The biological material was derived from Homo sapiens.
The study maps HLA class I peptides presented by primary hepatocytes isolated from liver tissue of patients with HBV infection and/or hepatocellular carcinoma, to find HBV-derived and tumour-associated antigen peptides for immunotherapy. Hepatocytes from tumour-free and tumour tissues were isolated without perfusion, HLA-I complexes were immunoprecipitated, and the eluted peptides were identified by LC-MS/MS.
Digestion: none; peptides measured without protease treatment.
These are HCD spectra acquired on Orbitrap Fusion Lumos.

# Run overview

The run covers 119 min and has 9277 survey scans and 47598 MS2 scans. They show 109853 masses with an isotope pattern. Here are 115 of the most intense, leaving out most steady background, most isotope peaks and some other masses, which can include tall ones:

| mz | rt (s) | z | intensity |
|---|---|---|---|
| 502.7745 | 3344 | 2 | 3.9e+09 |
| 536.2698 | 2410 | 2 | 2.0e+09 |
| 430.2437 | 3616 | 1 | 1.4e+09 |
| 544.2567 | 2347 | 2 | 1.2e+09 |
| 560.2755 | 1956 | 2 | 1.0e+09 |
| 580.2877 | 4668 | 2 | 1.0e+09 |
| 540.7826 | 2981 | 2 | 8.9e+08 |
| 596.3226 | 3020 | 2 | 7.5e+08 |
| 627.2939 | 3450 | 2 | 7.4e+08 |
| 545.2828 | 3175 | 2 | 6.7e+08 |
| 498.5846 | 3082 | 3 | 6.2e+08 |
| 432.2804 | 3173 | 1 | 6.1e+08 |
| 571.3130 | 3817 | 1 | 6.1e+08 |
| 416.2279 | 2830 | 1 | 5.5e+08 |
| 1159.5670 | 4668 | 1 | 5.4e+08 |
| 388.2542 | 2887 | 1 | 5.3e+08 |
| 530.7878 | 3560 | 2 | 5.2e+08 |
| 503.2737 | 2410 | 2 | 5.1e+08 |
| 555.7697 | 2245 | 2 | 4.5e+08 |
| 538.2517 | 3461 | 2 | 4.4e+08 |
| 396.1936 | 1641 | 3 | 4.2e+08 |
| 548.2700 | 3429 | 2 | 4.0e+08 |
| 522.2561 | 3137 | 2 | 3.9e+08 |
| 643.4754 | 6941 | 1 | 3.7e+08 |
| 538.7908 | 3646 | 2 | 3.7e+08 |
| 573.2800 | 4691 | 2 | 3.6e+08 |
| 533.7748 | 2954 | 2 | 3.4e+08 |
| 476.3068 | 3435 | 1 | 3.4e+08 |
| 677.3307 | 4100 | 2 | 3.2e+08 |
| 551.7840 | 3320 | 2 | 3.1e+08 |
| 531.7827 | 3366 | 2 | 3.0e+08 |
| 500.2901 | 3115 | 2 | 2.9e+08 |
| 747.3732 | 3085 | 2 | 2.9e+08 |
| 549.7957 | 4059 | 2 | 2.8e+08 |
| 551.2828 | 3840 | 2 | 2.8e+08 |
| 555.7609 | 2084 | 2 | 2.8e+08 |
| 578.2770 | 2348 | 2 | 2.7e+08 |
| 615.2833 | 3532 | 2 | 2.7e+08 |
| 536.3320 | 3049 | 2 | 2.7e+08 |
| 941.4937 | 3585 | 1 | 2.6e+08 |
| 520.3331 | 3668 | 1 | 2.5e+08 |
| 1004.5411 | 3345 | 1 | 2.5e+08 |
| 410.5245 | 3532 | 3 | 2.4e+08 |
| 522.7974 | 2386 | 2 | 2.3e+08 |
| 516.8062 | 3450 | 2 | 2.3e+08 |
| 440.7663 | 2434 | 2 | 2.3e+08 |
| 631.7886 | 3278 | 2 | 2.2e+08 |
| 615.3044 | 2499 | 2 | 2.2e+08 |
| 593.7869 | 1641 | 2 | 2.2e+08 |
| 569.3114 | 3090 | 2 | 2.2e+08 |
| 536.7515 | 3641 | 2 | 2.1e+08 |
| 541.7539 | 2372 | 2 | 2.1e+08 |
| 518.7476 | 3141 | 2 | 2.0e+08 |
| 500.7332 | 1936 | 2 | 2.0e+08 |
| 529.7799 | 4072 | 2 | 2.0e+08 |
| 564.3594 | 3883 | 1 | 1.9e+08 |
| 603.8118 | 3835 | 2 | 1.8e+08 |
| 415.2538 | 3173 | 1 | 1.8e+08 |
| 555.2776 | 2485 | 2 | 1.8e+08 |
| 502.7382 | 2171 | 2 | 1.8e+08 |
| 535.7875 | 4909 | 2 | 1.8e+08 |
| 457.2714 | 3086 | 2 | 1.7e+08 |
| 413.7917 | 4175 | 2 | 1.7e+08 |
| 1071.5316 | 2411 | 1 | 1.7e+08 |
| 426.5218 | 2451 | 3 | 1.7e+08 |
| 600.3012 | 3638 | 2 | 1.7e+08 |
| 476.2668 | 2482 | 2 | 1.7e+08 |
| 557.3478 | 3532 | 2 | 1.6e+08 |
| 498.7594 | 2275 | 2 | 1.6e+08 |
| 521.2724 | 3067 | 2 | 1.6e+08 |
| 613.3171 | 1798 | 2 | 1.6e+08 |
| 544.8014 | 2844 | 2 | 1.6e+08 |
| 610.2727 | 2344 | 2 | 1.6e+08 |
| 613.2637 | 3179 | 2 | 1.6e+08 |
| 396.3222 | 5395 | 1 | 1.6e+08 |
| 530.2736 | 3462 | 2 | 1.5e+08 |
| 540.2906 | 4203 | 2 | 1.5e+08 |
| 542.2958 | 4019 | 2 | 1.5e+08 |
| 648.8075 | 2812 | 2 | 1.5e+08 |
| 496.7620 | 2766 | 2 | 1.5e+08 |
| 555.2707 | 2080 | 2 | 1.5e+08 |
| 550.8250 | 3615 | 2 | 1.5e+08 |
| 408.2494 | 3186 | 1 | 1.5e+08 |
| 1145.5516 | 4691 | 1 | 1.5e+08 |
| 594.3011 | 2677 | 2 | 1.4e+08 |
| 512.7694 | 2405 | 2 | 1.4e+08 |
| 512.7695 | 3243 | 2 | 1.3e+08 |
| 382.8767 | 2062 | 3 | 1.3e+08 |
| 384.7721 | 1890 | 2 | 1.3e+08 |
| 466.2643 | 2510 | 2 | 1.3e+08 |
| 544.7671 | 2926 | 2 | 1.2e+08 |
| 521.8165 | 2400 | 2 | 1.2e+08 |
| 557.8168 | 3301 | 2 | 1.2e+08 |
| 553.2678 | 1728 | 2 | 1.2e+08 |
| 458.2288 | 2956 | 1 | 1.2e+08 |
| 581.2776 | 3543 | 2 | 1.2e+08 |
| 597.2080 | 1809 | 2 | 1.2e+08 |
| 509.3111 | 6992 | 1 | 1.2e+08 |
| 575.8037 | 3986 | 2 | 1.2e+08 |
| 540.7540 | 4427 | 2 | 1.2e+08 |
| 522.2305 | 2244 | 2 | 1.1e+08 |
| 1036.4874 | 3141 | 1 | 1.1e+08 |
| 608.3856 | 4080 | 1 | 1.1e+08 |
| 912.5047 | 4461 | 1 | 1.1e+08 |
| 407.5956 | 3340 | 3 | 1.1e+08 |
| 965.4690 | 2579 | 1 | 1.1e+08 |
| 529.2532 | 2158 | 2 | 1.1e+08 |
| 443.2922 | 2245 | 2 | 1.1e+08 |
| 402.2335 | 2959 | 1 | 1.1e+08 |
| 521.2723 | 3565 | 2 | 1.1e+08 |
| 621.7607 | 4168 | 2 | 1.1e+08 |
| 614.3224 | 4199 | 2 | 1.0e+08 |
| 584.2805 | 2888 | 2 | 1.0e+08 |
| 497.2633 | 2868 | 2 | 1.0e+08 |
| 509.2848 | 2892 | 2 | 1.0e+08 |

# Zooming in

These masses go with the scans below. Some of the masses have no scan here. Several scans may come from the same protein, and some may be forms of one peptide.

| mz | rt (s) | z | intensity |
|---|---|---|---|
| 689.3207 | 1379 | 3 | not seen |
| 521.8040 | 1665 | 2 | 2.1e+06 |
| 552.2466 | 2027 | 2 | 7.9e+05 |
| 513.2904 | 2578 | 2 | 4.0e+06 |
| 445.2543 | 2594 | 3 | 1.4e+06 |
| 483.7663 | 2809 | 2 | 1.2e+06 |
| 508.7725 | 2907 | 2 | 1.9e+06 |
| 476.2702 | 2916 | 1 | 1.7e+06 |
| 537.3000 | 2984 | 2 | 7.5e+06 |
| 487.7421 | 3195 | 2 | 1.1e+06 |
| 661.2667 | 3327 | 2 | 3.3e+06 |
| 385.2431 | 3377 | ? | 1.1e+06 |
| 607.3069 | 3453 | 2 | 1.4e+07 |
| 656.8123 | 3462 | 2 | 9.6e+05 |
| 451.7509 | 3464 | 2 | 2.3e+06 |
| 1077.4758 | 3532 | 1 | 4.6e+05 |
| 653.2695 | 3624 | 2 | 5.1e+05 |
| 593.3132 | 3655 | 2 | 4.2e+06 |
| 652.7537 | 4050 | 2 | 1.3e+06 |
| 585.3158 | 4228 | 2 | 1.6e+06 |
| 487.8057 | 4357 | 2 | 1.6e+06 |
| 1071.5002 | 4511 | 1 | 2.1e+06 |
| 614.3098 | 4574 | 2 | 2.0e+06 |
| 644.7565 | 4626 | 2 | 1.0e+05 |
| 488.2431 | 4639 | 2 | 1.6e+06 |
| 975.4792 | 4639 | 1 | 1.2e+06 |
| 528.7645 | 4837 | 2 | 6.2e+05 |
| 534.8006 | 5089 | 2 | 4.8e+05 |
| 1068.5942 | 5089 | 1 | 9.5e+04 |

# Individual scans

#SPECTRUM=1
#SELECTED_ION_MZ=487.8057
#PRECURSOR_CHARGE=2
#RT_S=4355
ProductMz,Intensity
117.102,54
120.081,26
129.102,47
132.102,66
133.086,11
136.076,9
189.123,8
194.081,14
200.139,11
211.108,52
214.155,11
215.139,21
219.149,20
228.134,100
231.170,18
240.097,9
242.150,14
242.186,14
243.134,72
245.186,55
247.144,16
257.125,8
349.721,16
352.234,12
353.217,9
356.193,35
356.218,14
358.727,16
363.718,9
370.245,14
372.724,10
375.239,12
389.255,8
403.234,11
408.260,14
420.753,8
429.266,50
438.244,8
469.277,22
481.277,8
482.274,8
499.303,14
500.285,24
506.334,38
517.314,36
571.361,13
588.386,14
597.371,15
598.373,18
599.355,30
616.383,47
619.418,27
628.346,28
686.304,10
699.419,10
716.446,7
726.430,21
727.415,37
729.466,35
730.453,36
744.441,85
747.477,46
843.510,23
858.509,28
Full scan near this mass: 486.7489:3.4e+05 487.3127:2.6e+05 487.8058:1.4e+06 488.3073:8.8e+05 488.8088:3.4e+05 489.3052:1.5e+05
Candidate sequences: {"VQQLKFVL": "confident, 99%"}
Source protein: Src kinase-associated phosphoprotein 2 (SKAP2, O75563)
Annotation: 120.081 -> Imm-F, 132.102 -> y1, 200.139 -> a2, 211.108 -> b2-NH3, 214.155 -> internal-QL-CO, 219.149 -> internal-FV-CO, 228.134 -> b2, 231.170 -> y2, 242.150 -> internal-QL, 242.186 -> internal-LK, 247.144 -> internal-FV, 257.125 -> internal-QQ, 356.193 -> b3, 363.718 -> b6-H2O^2, 370.245 -> internal-QLK, 372.724 -> b6^2, 375.239 -> internal-KFV, 389.255 -> internal-LKF, 469.277 -> b4, 506.334 -> y4, 517.314 -> internal-QLKF, 597.371 -> b5, 619.418 -> y5, 716.446 -> a6, 726.430 -> b6-H2O, 727.415 -> b6-NH3, 730.453 -> y6-NH3, 744.441 -> b6, 747.477 -> y6, 843.510 -> b7, 858.509 -> y7-NH3

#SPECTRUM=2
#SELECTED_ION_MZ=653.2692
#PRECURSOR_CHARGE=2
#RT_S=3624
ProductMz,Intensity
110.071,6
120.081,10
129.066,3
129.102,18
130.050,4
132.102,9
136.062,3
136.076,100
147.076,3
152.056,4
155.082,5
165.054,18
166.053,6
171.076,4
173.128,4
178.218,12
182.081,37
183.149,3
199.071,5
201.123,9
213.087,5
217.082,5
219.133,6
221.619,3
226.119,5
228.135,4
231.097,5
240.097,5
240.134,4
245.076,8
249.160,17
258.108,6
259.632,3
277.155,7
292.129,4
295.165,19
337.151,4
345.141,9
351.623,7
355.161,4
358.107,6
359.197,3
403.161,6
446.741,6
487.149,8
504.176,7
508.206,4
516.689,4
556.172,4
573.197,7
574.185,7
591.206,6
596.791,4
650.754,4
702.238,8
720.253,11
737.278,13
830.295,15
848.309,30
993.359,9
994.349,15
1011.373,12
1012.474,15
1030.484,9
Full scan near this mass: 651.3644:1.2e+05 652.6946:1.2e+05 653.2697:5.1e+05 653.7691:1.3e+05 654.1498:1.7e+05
Candidate sequences: {"QMDESEQYLY": "confident, 99%"}
Source protein: Kinesin-associated protein 3 (KIFAP3, Q92845)
Annotation: 136.076 -> Imm-Y, 182.081 -> y1, 199.071 -> internal-ES-H2O, 217.082 -> internal-ES, 240.097 -> internal-EQ-H2O, 245.076 -> internal-DE, 258.108 -> internal-EQ, 277.155 -> y2-H2O, 292.129 -> internal-QY, 295.165 -> y2, 345.141 -> internal-SEQ, 358.107 -> b3-NH3, 487.149 -> b4-NH3, 504.176 -> b4, 508.206 -> internal-SEQY, 573.197 -> b5-H2O, 574.185 -> b5-NH3, 591.206 -> b5, 702.238 -> b6-H2O, 720.253 -> b6, 830.295 -> b7-H2O, 848.309 -> b7, 993.359 -> b8-H2O, 994.349 -> b8-NH3, 1011.373 -> b8

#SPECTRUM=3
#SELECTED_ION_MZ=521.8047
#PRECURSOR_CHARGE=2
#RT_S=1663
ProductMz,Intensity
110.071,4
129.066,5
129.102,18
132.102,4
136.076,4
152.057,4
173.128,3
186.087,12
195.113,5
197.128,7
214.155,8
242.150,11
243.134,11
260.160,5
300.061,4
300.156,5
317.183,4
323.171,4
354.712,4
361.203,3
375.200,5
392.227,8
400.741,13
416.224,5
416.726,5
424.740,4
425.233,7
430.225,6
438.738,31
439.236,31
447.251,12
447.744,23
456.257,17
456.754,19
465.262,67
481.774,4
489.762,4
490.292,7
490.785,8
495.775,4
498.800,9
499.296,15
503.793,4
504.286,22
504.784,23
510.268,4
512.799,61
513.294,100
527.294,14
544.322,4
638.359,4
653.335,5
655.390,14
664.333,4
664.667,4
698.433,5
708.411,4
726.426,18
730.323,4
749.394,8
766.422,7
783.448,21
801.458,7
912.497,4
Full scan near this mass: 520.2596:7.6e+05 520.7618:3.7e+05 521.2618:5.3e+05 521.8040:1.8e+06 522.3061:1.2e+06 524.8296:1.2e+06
Candidate sequences: {"QLREKAGQL": "confident, 99%"}
Source protein: Leucine zipper putative tumor suppressor 2 (LZTS2, Q9BRK4)
Annotation: 129.066 -> internal-AG, 132.102 -> y1, 186.087 -> internal-GQ, 214.155 -> a2, 242.150 -> b2, 243.134 -> y2-NH3, 260.160 -> y2, 300.156 -> y3-NH3, 317.183 -> y3, 354.712 -> b6-H2O^2, 392.227 -> b7^2, 447.251 -> b8-H2O^2, 447.744 -> b8-NH3^2, 456.257 -> b8^2, 499.296 -> a4, 510.268 -> b4-NH3, 512.799 -> parent-H2O^2, 513.294 -> parent-NH3^2, 527.294 -> b4, 638.359 -> b5-NH3, 655.390 -> b5, 698.433 -> a6, 708.411 -> b6-H2O, 726.426 -> b6, 766.422 -> b7-NH3, 783.448 -> b7, 801.458 -> y7

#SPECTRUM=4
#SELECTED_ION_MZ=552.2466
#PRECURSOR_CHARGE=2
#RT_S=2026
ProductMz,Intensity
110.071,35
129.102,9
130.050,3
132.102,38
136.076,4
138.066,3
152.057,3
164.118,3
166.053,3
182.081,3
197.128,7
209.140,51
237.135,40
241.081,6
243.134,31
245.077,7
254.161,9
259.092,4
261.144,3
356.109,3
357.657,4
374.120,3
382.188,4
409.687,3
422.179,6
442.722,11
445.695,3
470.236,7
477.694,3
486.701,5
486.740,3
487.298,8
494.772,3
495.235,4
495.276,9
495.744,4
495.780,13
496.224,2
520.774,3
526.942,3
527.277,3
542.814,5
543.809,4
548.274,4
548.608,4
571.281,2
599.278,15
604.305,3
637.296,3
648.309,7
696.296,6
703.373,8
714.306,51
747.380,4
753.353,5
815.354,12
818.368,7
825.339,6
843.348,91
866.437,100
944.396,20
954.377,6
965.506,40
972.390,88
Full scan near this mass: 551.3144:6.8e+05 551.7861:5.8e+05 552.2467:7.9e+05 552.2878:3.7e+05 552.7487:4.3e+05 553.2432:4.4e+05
Candidate sequences: {"RPSEEDEEL": "confident, 99%"}
Source protein: A disintegrin and metalloproteinase with thrombospondin motifs 1 (ADAMTS1, Q9UHI8)
Annotation: 132.102 -> y1, 237.135 -> b2-NH3, 241.081 -> internal-EE-H2O, 243.134 -> y2-H2O, 245.077 -> internal-ED, 254.161 -> b2, 259.092 -> internal-EE, 261.144 -> y2, 356.109 -> internal-EED-H2O, 357.657 -> b6^2, 374.120 -> internal-EED, 422.179 -> b7^2, 470.236 -> b4, 477.694 -> b8-H2O^2, 486.701 -> b8^2, 571.281 -> a5, 599.278 -> b5, 696.296 -> b6-H2O, 714.306 -> b6, 815.354 -> a7, 825.339 -> b7-H2O, 843.348 -> b7, 944.396 -> a8, 954.377 -> b8-H2O, 972.390 -> b8

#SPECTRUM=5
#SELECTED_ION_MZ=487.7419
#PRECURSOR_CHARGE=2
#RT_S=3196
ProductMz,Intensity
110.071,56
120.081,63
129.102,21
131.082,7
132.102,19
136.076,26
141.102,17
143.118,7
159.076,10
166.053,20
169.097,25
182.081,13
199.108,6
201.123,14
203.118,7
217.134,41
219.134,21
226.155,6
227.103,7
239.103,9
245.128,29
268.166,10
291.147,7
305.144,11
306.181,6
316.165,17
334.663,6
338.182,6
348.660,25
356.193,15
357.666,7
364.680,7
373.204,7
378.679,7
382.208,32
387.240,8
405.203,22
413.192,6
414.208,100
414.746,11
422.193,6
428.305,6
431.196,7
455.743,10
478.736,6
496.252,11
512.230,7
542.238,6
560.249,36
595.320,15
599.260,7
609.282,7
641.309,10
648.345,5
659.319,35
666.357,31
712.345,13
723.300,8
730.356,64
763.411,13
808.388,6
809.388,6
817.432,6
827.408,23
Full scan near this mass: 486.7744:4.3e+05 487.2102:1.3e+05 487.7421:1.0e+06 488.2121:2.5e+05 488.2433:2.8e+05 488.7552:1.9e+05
Candidate sequences: {"FPAVGM[Oxidation]HSL": "confident, 99%"}
Source protein: SPRY domain-containing protein 3 (SPRYD3, Q8NCJ5)
Annotation: 110.071 -> Imm-H, 120.081 -> Imm-F, 132.102 -> y1, 141.102 -> internal-PA-CO, 169.097 -> internal-PA, 201.123 -> y2-H2O, 217.134 -> a2, 219.134 -> y2, 245.128 -> b2, 268.166 -> internal-PAV, 316.165 -> b3, 338.182 -> y3-H2O, 356.193 -> y3, 378.679 -> b7^2, 382.208 -> y8-CH4SO^2, 405.203 -> y8-H2O^2, 413.192 -> b8-H2O^2, 414.208 -> y8^2, 422.193 -> b8^2, 455.743 -> parent-CH4SO^2, 478.736 -> parent-H2O^2, 496.252 -> y5-CH4SO, 542.238 -> y5-H2O, 560.249 -> y5, 595.320 -> y6-CH4SO, 609.282 -> internal-PAVGM[Oxidation]H, 641.309 -> y6-H2O, 659.319 -> y6, 666.357 -> y7-CH4SO, 712.345 -> y7-H2O, 730.356 -> y7, 763.411 -> y8-CH4SO, 827.408 -> y8

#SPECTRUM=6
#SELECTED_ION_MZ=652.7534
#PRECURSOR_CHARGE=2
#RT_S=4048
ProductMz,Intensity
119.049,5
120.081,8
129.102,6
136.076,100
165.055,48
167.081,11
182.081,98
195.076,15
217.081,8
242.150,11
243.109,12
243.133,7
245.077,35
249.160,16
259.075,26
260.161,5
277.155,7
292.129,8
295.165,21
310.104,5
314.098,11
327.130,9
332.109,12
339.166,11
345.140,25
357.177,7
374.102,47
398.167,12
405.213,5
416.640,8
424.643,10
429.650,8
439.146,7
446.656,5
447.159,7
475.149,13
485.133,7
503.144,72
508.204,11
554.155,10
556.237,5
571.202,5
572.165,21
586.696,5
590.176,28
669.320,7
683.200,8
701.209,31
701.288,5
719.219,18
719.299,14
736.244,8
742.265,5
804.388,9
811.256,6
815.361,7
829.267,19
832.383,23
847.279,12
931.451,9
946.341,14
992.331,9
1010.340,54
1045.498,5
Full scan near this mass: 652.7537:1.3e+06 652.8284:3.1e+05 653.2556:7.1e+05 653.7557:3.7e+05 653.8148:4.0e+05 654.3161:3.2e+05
Compared with scan 2, the neutral mass is about 1.03 Da lighter. Recurring here: that scan's y1 and y2. Shifted by that mass: that scan's b4 to 503.144, b5 to 590.176, b6 to 719.219, b7 to 847.279, b8 to 1010.340.
Candidate sequences: {"[Gln->pyro-Glu]-QM[Oxidation]DESEQYLY": "confident, 99%"}
Source protein: Kinesin-associated protein 3 (KIFAP3, Q92845)
Annotation: 136.076 -> Imm-Y, 182.081 -> y1, 195.076 -> b2-CH4SO, 217.081 -> internal-ES, 245.077 -> internal-DE, 259.075 -> b2, 277.155 -> y2-H2O, 292.129 -> internal-QY, 295.165 -> y2, 310.104 -> b3-CH4SO, 314.098 -> internal-DES-H2O, 327.130 -> internal-SEQ-H2O, 332.109 -> internal-DES, 345.140 -> internal-SEQ, 374.102 -> b3, 405.213 -> internal-QYL, 439.146 -> b4-CH4SO, 475.149 -> a4, 485.133 -> b4-H2O, 503.144 -> b4, 508.204 -> internal-SEQY, 572.165 -> b5-H2O, 590.176 -> b5, 701.209 -> b6-H2O, 719.219 -> b6, 829.267 -> b7-H2O, 847.279 -> b7, 946.341 -> b8-CH4SO, 992.331 -> b8-H2O, 1010.340 -> b8

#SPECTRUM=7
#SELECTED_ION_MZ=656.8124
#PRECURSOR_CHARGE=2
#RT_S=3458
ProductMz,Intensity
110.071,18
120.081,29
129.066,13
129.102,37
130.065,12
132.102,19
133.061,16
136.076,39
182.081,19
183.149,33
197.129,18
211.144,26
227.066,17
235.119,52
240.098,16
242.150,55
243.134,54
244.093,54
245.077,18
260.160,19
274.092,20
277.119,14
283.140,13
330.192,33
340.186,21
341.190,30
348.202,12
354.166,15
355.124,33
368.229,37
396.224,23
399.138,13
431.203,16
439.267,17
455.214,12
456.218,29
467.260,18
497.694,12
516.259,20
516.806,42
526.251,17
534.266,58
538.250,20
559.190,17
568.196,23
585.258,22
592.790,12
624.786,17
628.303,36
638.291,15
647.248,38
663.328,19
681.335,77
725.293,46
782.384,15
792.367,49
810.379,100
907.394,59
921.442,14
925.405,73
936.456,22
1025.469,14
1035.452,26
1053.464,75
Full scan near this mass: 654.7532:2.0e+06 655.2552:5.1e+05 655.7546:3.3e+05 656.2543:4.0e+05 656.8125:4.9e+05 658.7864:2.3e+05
Candidate sequences: {"HPLGEFEDQQL": "confident, 99%"}
Source protein: E3 ubiquitin-protein ligase RNF216 (RNF216, Q9NWF9)
Annotation: 110.071 -> Imm-H, 120.081 -> Imm-F, 132.102 -> y1, 183.149 -> internal-PL-CO, 211.144 -> internal-PL, 227.066 -> internal-ED-H2O, 235.119 -> b2, 242.150 -> y2-H2O, 243.134 -> y2-NH3, 244.093 -> internal-DQ, 245.077 -> internal-ED, 260.160 -> y2, 277.119 -> internal-EF, 330.192 -> b3-H2O, 348.202 -> b3, 516.259 -> b5-H2O, 534.266 -> b5, 663.328 -> b6-H2O, 681.335 -> b6, 782.384 -> a7, 792.367 -> b7-H2O, 810.379 -> b7, 907.394 -> b8-H2O, 925.405 -> b8, 1025.469 -> a9, 1035.452 -> b9-H2O, 1053.464 -> b9

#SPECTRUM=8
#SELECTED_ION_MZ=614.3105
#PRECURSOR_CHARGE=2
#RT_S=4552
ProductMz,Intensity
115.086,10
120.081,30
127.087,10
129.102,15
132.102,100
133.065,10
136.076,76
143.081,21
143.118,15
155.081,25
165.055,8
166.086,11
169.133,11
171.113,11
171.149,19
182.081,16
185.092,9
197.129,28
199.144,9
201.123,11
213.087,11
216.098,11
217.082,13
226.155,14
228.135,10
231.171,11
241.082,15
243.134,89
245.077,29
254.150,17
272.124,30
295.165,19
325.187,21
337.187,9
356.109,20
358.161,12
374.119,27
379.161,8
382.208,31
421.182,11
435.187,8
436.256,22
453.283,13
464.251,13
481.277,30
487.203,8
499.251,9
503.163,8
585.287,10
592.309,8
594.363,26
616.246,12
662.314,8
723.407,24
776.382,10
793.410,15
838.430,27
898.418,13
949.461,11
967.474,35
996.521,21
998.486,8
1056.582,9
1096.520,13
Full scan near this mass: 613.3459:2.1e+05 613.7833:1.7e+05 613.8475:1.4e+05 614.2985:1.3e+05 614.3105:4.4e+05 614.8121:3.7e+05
Candidate sequences: {"GPVQVLEDEEL": "confident, 99%"}
Source protein: Methanethiol oxidase (SELENBP1, Q13228)
Annotation: 127.087 -> a2, 132.102 -> y1, 155.081 -> b2, 226.155 -> a3, 243.134 -> y2-H2O, 254.150 -> b3, 325.187 -> internal-PVQ, 356.109 -> internal-EDE-H2O, 358.161 -> internal-LED, 374.119 -> internal-EDE, 382.208 -> b4, 453.283 -> a5, 464.251 -> b5-NH3, 481.277 -> b5, 487.203 -> y4-H2O, 503.163 -> internal-EDEE, 594.363 -> b6, 616.246 -> y5-H2O, 723.407 -> b7, 838.430 -> b8, 949.461 -> b9-H2O, 967.474 -> b9, 1096.520 -> b10

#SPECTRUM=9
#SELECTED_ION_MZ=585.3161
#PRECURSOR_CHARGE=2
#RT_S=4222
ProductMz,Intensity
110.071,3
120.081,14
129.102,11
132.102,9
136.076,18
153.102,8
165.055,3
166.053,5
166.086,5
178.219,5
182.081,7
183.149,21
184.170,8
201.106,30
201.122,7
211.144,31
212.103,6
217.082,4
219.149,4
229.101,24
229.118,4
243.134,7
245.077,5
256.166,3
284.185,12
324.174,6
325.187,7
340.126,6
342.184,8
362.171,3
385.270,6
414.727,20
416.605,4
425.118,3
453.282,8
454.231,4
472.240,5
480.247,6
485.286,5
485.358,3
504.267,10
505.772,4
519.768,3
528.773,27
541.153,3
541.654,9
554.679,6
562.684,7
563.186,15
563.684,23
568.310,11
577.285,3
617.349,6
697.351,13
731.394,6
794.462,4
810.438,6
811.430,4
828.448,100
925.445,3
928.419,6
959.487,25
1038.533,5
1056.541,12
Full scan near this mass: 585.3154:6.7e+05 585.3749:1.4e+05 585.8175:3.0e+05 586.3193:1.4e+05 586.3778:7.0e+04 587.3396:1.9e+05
Candidate sequences: {"LPMPNLKDEL": "confident, 99%"}
Source protein: Methanethiol oxidase (SELENBP1, Q13228)
Annotation: 132.102 -> y1, 183.149 -> a2, 201.106 -> internal-PM-CO, 211.144 -> b2, 212.103 -> internal-PN, 217.082 -> internal-DE-CO, 229.101 -> internal-PM, 243.134 -> y2-H2O, 245.077 -> internal-DE, 324.174 -> b3-H2O, 325.187 -> internal-PNL, 342.184 -> b3, 414.727 -> y7^2, 453.282 -> internal-PNLK, 480.247 -> y8^2, 504.267 -> y4, 519.768 -> b9^2, 528.773 -> y9^2, 568.310 -> internal-PNLKD, 617.349 -> y5, 697.351 -> internal-PNLKDE, 731.394 -> y6, 794.462 -> b7, 810.438 -> y7-H2O, 828.448 -> y7, 959.487 -> y8, 1038.533 -> b9, 1056.541 -> y9

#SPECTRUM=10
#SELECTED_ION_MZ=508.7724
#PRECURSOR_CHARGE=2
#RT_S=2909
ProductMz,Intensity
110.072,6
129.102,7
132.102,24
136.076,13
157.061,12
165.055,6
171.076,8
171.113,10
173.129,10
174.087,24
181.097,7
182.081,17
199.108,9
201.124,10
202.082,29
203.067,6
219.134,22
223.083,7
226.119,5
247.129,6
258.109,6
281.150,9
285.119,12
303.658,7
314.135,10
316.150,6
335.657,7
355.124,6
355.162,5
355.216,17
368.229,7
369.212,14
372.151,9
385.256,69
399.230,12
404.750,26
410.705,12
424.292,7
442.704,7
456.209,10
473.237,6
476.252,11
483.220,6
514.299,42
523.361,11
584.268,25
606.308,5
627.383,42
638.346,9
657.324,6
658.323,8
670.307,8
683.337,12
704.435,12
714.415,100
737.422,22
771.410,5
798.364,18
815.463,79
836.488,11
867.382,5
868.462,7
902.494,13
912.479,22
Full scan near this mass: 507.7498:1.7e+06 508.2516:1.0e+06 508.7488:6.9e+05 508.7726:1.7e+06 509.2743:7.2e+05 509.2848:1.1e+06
Candidate sequences: {"NSTSIEPRL": "confident, 99%"}
Source protein: Mitogen-activated protein kinase kinase kinase kinase 4 (MAP4K4, O95819)
Annotation: 132.102 -> y1, 173.129 -> internal-SI-CO, 174.087 -> a2, 201.124 -> internal-SI, 202.082 -> b2, 285.119 -> b3-H2O, 368.229 -> y3-NH3, 372.151 -> b4-H2O, 385.256 -> y3, 399.230 -> y7-H2O^2, 514.299 -> y4, 627.383 -> y5, 714.415 -> y6, 815.463 -> y7, 902.494 -> y8
Probably co-isolated: PTDPKVVVY, 2+, precursor 509.28. Ions: 182.081 -> y1, 199.108 -> b2, 281.150 -> y2, 314.135 -> b3, 704.435 -> y6, 737.422 -> b7, 836.488 -> b8

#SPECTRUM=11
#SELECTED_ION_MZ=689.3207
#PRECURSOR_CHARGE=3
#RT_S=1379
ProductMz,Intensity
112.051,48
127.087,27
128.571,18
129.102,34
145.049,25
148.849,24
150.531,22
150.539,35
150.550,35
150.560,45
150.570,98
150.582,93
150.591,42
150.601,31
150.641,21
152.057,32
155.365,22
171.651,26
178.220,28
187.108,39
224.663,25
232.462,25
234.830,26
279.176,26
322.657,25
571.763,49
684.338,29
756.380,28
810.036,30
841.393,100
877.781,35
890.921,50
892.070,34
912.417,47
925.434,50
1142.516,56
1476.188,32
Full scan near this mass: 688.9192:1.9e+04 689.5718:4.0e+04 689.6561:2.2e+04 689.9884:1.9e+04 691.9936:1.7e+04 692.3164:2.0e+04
Candidate sequences: not identified

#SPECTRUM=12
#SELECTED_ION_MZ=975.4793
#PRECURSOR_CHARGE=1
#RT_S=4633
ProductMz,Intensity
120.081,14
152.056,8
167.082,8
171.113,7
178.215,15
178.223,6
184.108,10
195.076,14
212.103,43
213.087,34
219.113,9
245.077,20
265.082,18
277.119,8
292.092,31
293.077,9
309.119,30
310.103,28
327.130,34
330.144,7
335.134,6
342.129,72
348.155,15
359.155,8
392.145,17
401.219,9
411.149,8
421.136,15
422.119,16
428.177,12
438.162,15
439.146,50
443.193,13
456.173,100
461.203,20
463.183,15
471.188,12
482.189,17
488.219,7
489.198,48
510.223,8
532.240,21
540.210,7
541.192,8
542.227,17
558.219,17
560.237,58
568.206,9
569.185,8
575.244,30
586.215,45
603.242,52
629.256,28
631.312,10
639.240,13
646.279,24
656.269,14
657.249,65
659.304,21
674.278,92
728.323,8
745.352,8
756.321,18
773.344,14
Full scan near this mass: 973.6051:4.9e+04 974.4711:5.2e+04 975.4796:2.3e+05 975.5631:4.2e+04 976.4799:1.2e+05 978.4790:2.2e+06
Candidate sequences: {"NPDEFAVAL": "confident, 99%"}
Source protein: PDZ domain-containing protein GIPC2 (GIPC2, Q8TF65)
Annotation: 120.081 -> Imm-F, 184.108 -> a2, 212.103 -> b2, 327.130 -> b3, 330.144 -> internal-EFA-H2O, 342.129 -> internal-PDE, 348.155 -> internal-EFA, 392.145 -> internal-DEF, 428.177 -> a4, 438.162 -> b4-H2O, 439.146 -> b4-NH3, 456.173 -> b4, 463.183 -> internal-DEFA, 489.198 -> internal-PDEF, 560.237 -> internal-PDEFA, 575.244 -> a5, 586.215 -> b5-NH3, 603.242 -> b5, 646.279 -> a6, 656.269 -> b6-H2O, 657.249 -> b6-NH3, 659.304 -> internal-PDEFAV, 674.278 -> b6, 745.352 -> a7, 756.321 -> b7-NH3, 773.344 -> b7

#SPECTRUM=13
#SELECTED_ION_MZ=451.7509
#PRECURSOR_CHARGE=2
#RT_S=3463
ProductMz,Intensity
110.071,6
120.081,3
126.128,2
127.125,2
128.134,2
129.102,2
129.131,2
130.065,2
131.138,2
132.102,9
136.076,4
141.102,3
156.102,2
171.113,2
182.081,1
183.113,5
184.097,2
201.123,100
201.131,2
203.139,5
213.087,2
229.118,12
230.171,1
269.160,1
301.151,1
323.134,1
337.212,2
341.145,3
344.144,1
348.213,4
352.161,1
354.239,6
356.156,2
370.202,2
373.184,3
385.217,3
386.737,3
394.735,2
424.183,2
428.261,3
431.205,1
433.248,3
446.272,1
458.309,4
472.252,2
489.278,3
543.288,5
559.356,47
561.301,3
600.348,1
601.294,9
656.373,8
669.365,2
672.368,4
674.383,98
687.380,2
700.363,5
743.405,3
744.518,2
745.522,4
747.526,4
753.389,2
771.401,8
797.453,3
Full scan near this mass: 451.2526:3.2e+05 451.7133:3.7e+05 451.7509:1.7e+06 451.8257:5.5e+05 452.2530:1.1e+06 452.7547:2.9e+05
Candidate sequences: {"DLDTRVAL": "confident, 99%"}
Source protein: ATP-binding cassette sub-family F member 2 (ABCF2, Q9UG63)
Annotation: 132.102 -> y1, 171.113 -> internal-VA, 201.123 -> a2, 203.139 -> y2, 229.118 -> b2, 301.151 -> b5^2, 344.144 -> b3, 373.184 -> internal-DTR, 428.261 -> internal-TRVA, 458.309 -> y4, 472.252 -> internal-DTRV, 559.356 -> y5, 601.294 -> b5, 656.373 -> y6-H2O, 672.368 -> a6, 674.383 -> y6, 700.363 -> b6, 743.405 -> a7, 753.389 -> b7-H2O, 771.401 -> b7

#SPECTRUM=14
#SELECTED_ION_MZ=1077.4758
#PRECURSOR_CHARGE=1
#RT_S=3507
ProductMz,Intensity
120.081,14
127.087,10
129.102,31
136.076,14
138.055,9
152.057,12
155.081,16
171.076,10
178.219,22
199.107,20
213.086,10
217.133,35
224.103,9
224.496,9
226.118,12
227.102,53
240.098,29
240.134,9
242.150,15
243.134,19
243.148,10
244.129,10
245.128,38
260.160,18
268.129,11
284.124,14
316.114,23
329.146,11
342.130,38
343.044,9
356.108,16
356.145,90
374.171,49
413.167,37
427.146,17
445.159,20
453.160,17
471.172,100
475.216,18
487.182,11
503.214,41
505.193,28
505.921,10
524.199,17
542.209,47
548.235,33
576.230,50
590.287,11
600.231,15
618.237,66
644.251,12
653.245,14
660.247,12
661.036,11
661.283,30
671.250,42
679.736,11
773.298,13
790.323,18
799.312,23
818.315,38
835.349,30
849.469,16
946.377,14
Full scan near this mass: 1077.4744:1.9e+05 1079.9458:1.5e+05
Candidate sequences: {"FPEEDAEQL": "confident, 99%"}
Source protein: Histone-lysine N-methyltransferase 2C (KMT2C, Q8NEZ4)
Annotation: 120.081 -> Imm-F, 217.133 -> a2, 242.150 -> y2-H2O, 245.128 -> b2, 260.160 -> y2, 316.114 -> internal-EDA, 329.146 -> internal-AEQ, 356.145 -> internal-PEE, 374.171 -> b3, 445.159 -> internal-EEDA, 471.172 -> internal-PEED, 475.216 -> a4, 503.214 -> b4, 542.209 -> internal-PEEDA, 600.231 -> b5-H2O, 618.237 -> b5, 671.250 -> internal-PEEDAE, 790.323 -> a7, 818.315 -> b7, 946.377 -> b8

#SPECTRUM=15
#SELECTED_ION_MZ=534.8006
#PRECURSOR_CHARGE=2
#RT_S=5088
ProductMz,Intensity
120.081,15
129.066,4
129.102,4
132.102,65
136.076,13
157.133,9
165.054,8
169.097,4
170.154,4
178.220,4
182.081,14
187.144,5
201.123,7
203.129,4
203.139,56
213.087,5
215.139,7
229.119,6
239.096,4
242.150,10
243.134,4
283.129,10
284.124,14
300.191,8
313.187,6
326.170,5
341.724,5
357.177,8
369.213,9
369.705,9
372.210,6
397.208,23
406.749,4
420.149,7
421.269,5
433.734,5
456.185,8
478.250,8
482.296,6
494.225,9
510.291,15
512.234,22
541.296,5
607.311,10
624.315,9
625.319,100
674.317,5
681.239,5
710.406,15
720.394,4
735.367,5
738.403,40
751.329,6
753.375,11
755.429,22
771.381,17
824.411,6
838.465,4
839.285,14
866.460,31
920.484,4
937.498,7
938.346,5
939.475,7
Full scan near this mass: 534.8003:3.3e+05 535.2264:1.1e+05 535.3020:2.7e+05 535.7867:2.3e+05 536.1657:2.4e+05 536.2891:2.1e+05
Candidate sequences: {"LPDAIDIQAL": "confident, 99%"}
Source protein: Histone-lysine N-methyltransferase 2C (KMT2C, Q8NEZ4)
Annotation: 132.102 -> y1, 201.123 -> internal-ID-CO, 203.139 -> y2, 213.087 -> internal-PD, 229.119 -> internal-ID, 242.150 -> internal-IQ, 284.124 -> internal-PDA, 313.187 -> y3-H2O, 326.170 -> b3, 357.177 -> internal-DIQ, 369.213 -> a4, 397.208 -> b4, 482.296 -> a5, 510.291 -> b5, 512.234 -> internal-PDAID, 541.296 -> y5-H2O, 607.311 -> b6-H2O, 625.319 -> b6, 710.406 -> a7, 720.394 -> b7-H2O, 738.403 -> b7, 838.465 -> a8, 866.460 -> b8, 937.498 -> b9

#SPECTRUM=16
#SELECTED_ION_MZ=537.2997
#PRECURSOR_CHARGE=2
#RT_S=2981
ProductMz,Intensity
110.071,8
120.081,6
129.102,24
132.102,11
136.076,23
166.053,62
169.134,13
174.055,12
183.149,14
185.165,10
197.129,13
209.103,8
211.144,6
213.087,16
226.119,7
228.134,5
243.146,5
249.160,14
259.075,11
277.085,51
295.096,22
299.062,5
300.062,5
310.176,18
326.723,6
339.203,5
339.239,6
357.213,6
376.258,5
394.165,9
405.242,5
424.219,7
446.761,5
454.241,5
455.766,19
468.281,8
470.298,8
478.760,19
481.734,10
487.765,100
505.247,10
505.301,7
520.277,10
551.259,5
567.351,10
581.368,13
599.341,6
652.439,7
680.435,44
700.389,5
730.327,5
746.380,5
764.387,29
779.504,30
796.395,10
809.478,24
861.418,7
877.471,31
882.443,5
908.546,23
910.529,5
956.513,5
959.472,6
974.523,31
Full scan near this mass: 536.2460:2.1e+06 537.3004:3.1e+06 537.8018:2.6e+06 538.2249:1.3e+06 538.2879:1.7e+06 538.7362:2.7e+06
Candidate sequences: {"VPIKEIVEM[Oxidation]": "confident, 99%"}
Source protein: STE20-like serine/threonine-protein kinase (SLK, Q9H2G2)
Annotation: 166.053 -> y1, 169.134 -> a2, 197.129 -> b2, 211.144 -> b4-NH3^2, 277.085 -> y2-H2O, 295.096 -> y2, 339.239 -> internal-PIK, 394.165 -> y3, 455.766 -> y8-CH4SO^2, 468.281 -> internal-PIKE, 470.298 -> internal-KEIV, 478.760 -> y8-H2O^2, 487.765 -> y8^2, 505.301 -> parent-CH4SO^2, 567.351 -> b5, 581.368 -> internal-PIKEI, 652.439 -> a6, 680.435 -> b6, 700.389 -> y6-CH4SO, 746.380 -> y6-H2O, 764.387 -> y6, 779.504 -> b7, 877.471 -> y7, 908.546 -> b8, 910.529 -> y8-CH4SO, 956.513 -> y8-H2O, 974.523 -> y8

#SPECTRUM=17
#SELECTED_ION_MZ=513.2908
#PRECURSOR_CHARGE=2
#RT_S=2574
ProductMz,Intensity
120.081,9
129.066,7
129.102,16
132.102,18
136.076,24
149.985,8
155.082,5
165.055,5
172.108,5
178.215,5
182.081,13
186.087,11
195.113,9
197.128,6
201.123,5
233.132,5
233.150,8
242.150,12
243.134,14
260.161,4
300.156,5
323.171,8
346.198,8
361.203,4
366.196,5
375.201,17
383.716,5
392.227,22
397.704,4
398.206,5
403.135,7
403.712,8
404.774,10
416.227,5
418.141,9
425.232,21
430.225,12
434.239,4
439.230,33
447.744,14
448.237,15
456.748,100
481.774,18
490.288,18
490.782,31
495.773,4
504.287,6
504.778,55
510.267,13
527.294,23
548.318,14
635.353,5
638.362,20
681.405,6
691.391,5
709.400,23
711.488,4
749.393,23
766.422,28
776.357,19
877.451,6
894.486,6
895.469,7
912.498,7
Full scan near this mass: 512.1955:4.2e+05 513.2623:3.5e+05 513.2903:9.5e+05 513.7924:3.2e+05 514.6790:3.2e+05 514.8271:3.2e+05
Compared with scan 3, this peptide measures about 17.03 Da lighter. The peaks in common include scan 3's y1 and y2. Moved by the same mass, divided by the ion's charge: that scan's b4 to 510.267, b5 to 638.362, b6 to 709.400, b7 to 766.422, b7^2 to 383.716.
Candidate sequences: {"[Gln->pyro-Glu]-QLREKAGQL": "confident, 99%"}
Source protein: Leucine zipper putative tumor suppressor 2 (LZTS2, Q9BRK4)
Annotation: 132.102 -> y1, 197.128 -> a2, 242.150 -> y2-H2O, 243.134 -> y2-NH3, 260.161 -> y2, 300.156 -> y3-NH3, 346.198 -> b6-H2O^2, 375.201 -> b7-NH3^2, 383.716 -> b7^2, 392.227 -> y7-H2O^2, 439.230 -> b8-NH3^2, 447.744 -> b8^2, 504.287 -> parent-H2O^2, 504.778 -> parent-NH3^2, 510.267 -> b4, 638.362 -> b5, 681.405 -> a6, 691.391 -> b6-H2O, 709.400 -> b6, 749.393 -> b7-NH3, 766.422 -> b7, 877.451 -> b8-NH3, 894.486 -> b8

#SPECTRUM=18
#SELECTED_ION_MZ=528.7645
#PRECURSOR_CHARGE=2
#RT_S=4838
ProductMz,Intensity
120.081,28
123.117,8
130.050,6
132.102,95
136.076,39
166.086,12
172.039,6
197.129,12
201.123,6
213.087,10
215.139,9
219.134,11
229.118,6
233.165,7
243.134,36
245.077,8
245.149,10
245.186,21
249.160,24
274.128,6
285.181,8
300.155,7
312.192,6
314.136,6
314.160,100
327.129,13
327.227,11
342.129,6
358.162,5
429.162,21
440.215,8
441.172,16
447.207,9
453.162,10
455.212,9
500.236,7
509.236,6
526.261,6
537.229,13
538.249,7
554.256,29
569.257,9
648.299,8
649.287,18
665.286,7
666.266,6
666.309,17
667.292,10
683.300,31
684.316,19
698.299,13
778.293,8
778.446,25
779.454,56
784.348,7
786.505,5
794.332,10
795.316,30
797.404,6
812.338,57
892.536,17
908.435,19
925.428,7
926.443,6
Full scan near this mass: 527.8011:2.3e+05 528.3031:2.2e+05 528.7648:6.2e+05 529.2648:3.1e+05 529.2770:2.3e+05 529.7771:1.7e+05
Candidate sequences: {"NPDNLEELL": "confident, 99%"}
Source protein: Kinesin-associated protein 3 (KIFAP3, Q92845)
Annotation: 132.102 -> y1, 245.186 -> y2, 327.129 -> b3, 440.215 -> internal-PDNL, 441.172 -> b4, 526.261 -> a5, 537.229 -> b5-NH3, 554.256 -> b5, 569.257 -> internal-PDNLE, 665.286 -> b6-H2O, 666.266 -> b6-NH3, 683.300 -> b6, 698.299 -> internal-PDNLEE, 784.348 -> a7, 794.332 -> b7-H2O, 795.316 -> b7-NH3, 812.338 -> b7, 925.428 -> b8

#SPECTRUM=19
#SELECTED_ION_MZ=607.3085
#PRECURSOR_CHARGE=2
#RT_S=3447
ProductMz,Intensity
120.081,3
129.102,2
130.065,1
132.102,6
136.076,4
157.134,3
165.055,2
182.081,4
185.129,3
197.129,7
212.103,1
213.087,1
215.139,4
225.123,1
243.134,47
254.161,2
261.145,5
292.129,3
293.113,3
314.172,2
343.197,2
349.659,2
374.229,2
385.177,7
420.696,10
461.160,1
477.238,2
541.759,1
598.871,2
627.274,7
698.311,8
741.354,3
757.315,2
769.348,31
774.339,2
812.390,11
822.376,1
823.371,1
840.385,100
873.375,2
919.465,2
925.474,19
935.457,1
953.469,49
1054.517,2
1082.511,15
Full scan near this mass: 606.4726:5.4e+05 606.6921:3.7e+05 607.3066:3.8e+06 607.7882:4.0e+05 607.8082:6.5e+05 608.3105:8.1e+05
Candidate sequences: {"RPEEDAAALEL": "confident, 99%"}
Source protein: Caveolae-associated protein 1 (CAVIN1, Q6NZI2)
Annotation: 132.102 -> y1, 157.134 -> internal-AL-CO, 185.129 -> internal-AL, 243.134 -> y2-H2O, 254.161 -> b2, 261.145 -> y2, 314.172 -> internal-ALE, 349.659 -> b6^2, 374.229 -> y3, 385.177 -> b7^2, 420.696 -> b8^2, 477.238 -> b9^2, 541.759 -> b10^2, 627.274 -> b5, 698.311 -> b6, 741.354 -> a7, 769.348 -> b7, 812.390 -> a8, 822.376 -> b8-H2O, 840.385 -> b8, 925.474 -> a9, 935.457 -> b9-H2O, 953.469 -> b9, 1054.517 -> a10, 1082.511 -> b10

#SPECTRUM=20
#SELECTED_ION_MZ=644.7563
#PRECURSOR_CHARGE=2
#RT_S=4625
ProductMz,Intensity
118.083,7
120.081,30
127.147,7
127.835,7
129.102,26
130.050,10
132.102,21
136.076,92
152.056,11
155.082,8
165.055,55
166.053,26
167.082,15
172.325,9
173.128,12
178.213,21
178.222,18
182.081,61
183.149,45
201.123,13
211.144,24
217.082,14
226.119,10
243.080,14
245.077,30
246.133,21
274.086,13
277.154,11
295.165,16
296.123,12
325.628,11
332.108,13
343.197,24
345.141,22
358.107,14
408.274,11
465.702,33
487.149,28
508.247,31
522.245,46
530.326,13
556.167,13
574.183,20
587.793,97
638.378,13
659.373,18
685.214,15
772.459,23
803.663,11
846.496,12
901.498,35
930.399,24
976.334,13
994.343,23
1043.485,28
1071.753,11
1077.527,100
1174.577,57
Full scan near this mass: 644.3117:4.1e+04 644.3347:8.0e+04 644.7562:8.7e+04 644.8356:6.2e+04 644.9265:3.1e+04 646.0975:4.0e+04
Relative to scan 6, the neutral mass is about 15.99 Da lighter. Shared peaks include scan 6's y1 and y2. Shifted by that mass: that scan's b2 to 243.080, b3 to 358.107, b4 to 487.149, b5 to 574.183, b8 to 994.343.
Candidate sequences: {"[Gln->pyro-Glu]-QMDESEQYLY": "confident, 99%"}
Source protein: Kinesin-associated protein 3 (KIFAP3, Q92845)
Annotation: 136.076 -> Imm-Y, 182.081 -> y1, 243.080 -> b2, 277.154 -> y2-H2O, 295.165 -> y2, 332.108 -> internal-DES, 345.141 -> internal-SEQ, 358.107 -> b3, 487.149 -> b4, 556.167 -> b5-H2O, 574.183 -> b5, 685.214 -> b6-H2O, 976.334 -> b8-H2O, 994.343 -> b8

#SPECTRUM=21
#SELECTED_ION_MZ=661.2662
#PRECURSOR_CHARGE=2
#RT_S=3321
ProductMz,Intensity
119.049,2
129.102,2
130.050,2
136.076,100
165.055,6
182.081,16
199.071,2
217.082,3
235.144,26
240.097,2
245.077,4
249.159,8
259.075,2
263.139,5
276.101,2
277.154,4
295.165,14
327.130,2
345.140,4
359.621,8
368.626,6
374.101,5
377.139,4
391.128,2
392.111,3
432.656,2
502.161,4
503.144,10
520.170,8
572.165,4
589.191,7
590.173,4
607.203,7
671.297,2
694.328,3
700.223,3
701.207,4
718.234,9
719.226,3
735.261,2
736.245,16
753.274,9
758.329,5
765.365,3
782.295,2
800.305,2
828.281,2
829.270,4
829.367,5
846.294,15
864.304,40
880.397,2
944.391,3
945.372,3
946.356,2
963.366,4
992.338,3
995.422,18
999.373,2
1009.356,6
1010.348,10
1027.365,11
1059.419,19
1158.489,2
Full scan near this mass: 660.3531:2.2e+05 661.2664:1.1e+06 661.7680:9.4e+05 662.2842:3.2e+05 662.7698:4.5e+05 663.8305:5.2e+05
Compared with scan 2, this peptide measures about 15.99 Da heavier. Recurring here: that scan's y1 and y2. Moved by the same mass: scan 2's b4 to 520.170, b5 to 607.203, b6 to 736.245, b7 to 864.304, b8 to 1027.365.
Candidate sequences: {"QM[Oxidation]DESEQYLY": "confident, 99%"}
Source protein: Kinesin-associated protein 3 (KIFAP3, Q92845)
Annotation: 136.076 -> Imm-Y, 182.081 -> y1, 199.071 -> internal-ES-H2O, 217.082 -> internal-ES, 245.077 -> internal-DE, 259.075 -> b2-NH3, 276.101 -> b2, 277.154 -> y2-H2O, 295.165 -> y2, 327.130 -> b3-CH4SO, 345.140 -> internal-SEQ, 374.101 -> b3-NH3, 391.128 -> b3, 392.111 -> internal-M[Oxidation]DE, 502.161 -> b4-H2O, 503.144 -> b4-NH3, 520.170 -> b4, 589.191 -> b5-H2O, 590.173 -> b5-NH3, 607.203 -> b5, 718.234 -> b6-H2O, 736.245 -> b6, 800.305 -> b7-CH4SO, 846.294 -> b7-H2O, 864.304 -> b7, 963.366 -> b8-CH4SO, 999.373 -> a8, 1009.356 -> b8-H2O, 1010.348 -> b8-NH3, 1027.365 -> b8
Probably co-isolated: YVDDASWM[Oxidation]RY, 2+, precursor 661.28. Ions: 263.139 -> b2, 671.297 -> y4, 758.329 -> y5, 829.367 -> y6, 944.391 -> y7, 1059.419 -> y8, 1158.489 -> y9

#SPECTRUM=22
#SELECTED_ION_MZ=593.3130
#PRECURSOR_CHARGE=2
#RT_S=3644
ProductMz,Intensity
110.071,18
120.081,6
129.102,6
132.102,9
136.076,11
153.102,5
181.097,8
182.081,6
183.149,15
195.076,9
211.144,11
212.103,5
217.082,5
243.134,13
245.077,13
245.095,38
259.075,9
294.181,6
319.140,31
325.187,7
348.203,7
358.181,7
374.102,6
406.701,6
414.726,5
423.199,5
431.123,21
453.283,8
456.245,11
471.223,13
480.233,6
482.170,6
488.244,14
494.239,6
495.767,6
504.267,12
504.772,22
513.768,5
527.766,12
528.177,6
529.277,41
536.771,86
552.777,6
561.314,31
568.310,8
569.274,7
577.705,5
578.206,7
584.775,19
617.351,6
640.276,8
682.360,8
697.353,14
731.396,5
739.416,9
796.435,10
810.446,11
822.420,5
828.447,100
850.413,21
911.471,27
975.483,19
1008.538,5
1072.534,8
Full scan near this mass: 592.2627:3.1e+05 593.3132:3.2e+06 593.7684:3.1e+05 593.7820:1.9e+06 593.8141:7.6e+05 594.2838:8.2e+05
Relative to scan 9, this peptide measures about 15.99 Da heavier. The peaks in common include scan 9's b2, y1, y4, y5, y6, y7 and y7^2. Shifted by that mass, divided by the ion's charge: scan 9's b3 to 358.181, b9^2 to 527.766, y8 to 975.483, y8^2 to 488.244, y9 to 1072.534.
Candidate sequences: {"LPM[Oxidation]PNLKDEL": "confident, 99%"}
Source protein: Methanethiol oxidase (SELENBP1, Q13228)
Annotation: 132.102 -> y1, 183.149 -> a2, 211.144 -> b2, 243.134 -> y2-H2O, 294.181 -> b3-CH4SO, 325.187 -> internal-PNL, 358.181 -> b3, 414.726 -> y7^2, 453.283 -> internal-PNLK, 456.245 -> y8-CH4SO^2, 488.244 -> y8^2, 504.267 -> y4, 504.772 -> y9-CH4SO^2, 527.766 -> b9^2, 536.771 -> y9^2, 561.314 -> parent-CH4SO^2, 568.310 -> internal-PNLKD, 569.274 -> b5, 617.351 -> y5, 682.360 -> b6, 697.353 -> internal-PNLKDE, 731.396 -> y6, 828.447 -> y7, 975.483 -> y8, 1008.538 -> y9-CH4SO, 1072.534 -> y9

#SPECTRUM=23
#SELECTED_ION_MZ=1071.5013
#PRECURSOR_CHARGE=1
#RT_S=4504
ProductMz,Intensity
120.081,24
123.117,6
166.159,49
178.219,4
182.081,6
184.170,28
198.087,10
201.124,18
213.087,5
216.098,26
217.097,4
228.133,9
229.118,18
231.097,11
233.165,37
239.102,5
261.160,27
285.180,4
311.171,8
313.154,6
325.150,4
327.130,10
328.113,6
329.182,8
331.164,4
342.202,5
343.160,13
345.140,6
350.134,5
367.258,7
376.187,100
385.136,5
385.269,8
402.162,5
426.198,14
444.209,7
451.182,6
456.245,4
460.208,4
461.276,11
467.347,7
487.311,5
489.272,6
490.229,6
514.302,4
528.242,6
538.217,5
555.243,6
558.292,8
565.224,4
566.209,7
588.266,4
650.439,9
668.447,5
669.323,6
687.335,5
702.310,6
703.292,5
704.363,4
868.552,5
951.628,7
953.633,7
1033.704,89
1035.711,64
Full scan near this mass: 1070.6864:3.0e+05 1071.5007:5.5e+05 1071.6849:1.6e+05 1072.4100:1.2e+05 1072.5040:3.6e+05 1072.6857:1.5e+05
Candidate sequences: {"FLDLNTEGY": "confident, 99%"}
Source protein: Leucine-rich repeat serine/threonine-protein kinase 2 (LRRK2, Q5S007)
Annotation: 120.081 -> Imm-F, 182.081 -> y1, 233.165 -> a2, 239.102 -> y2, 261.160 -> b2, 311.171 -> internal-LNT-H2O, 327.130 -> internal-NTE-H2O, 329.182 -> internal-LNT, 342.202 -> internal-LDL, 343.160 -> internal-DLN, 345.140 -> internal-NTE, 350.134 -> y3-H2O, 376.187 -> b3, 402.162 -> internal-NTEG, 444.209 -> internal-DLNT, 451.182 -> y4-H2O, 456.245 -> internal-LDLN, 461.276 -> a4, 489.272 -> b4, 565.224 -> y5-H2O, 566.209 -> y5-NH3, 687.335 -> b6-NH3, 704.363 -> b6

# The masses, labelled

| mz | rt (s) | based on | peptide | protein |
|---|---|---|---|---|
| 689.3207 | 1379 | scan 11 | unknown | - |
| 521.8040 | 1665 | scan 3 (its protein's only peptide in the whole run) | QLREKAGQL | LZTS2 (rests on one peptide) |
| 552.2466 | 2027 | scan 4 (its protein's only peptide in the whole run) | RPSEEDEEL | ADAMTS1 (rests on one peptide) |
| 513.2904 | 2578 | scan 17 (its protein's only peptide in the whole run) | [Gln->pyro-Glu]-QLREKAGQL | LZTS2 (rests on one peptide) |
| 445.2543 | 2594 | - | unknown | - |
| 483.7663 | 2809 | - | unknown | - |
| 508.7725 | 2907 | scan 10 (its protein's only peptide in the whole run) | NSTSIEPRL | MAP4K4 (rests on one peptide) |
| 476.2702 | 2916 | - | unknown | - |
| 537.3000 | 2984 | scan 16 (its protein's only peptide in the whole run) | VPIKEIVEM[Oxidation] | SLK (rests on one peptide) |
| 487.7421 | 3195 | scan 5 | FPAVGM[Oxidation]HSL | SPRYD3 |
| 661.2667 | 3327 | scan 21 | QM[Oxidation]DESEQYLY | KIFAP3 |
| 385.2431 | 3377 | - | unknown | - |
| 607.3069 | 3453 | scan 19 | RPEEDAAALEL | CAVIN1 |
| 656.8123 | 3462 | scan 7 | HPLGEFEDQQL | RNF216 |
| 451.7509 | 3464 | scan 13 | DLDTRVAL | ABCF2 |
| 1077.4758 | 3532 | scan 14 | FPEEDAEQL | KMT2C |
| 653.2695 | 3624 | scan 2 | QMDESEQYLY | KIFAP3 |
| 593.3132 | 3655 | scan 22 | LPM[Oxidation]PNLKDEL | SELENBP1 |
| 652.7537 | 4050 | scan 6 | [Gln->pyro-Glu]-QM[Oxidation]DESEQYLY | KIFAP3 |
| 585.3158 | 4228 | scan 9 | LPMPNLKDEL | SELENBP1 |
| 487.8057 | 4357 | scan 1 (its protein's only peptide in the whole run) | VQQLKFVL | SKAP2 (rests on one peptide) |
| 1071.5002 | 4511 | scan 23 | FLDLNTEGY | LRRK2 |
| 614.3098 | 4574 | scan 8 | GPVQVLEDEEL | SELENBP1 |
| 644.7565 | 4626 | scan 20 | [Gln->pyro-Glu]-QMDESEQYLY | KIFAP3 |
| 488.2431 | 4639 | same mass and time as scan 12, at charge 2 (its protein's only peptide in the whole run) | NPDEFAVAL | GIPC2 (rests on one peptide) |
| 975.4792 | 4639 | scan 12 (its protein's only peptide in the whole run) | NPDEFAVAL | GIPC2 (rests on one peptide) |
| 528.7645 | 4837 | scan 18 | NPDNLEELL | KIFAP3 |
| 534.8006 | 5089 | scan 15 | LPDAIDIQAL | KMT2C |
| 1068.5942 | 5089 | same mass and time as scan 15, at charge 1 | LPDAIDIQAL | KMT2C |

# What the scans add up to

- Scans 2, 6, 18, 20 and 21: 2 peptides of Kinesin-associated protein 3 (KIFAP3, Q92845). These scans cover residues 162-170 and 691-700 of its 792 residues.
- Scans 8, 9 and 22: 2 peptides of Methanethiol oxidase (SELENBP1, Q13228). These scans cover residues 63-72 and 359-369 of its 472 residues.
- Scans 14 and 15: 2 peptides of Histone-lysine N-methyltransferase 2C (KMT2C, Q8NEZ4). These scans cover residues 233-242 and 3226-3234 of its 4911 residues.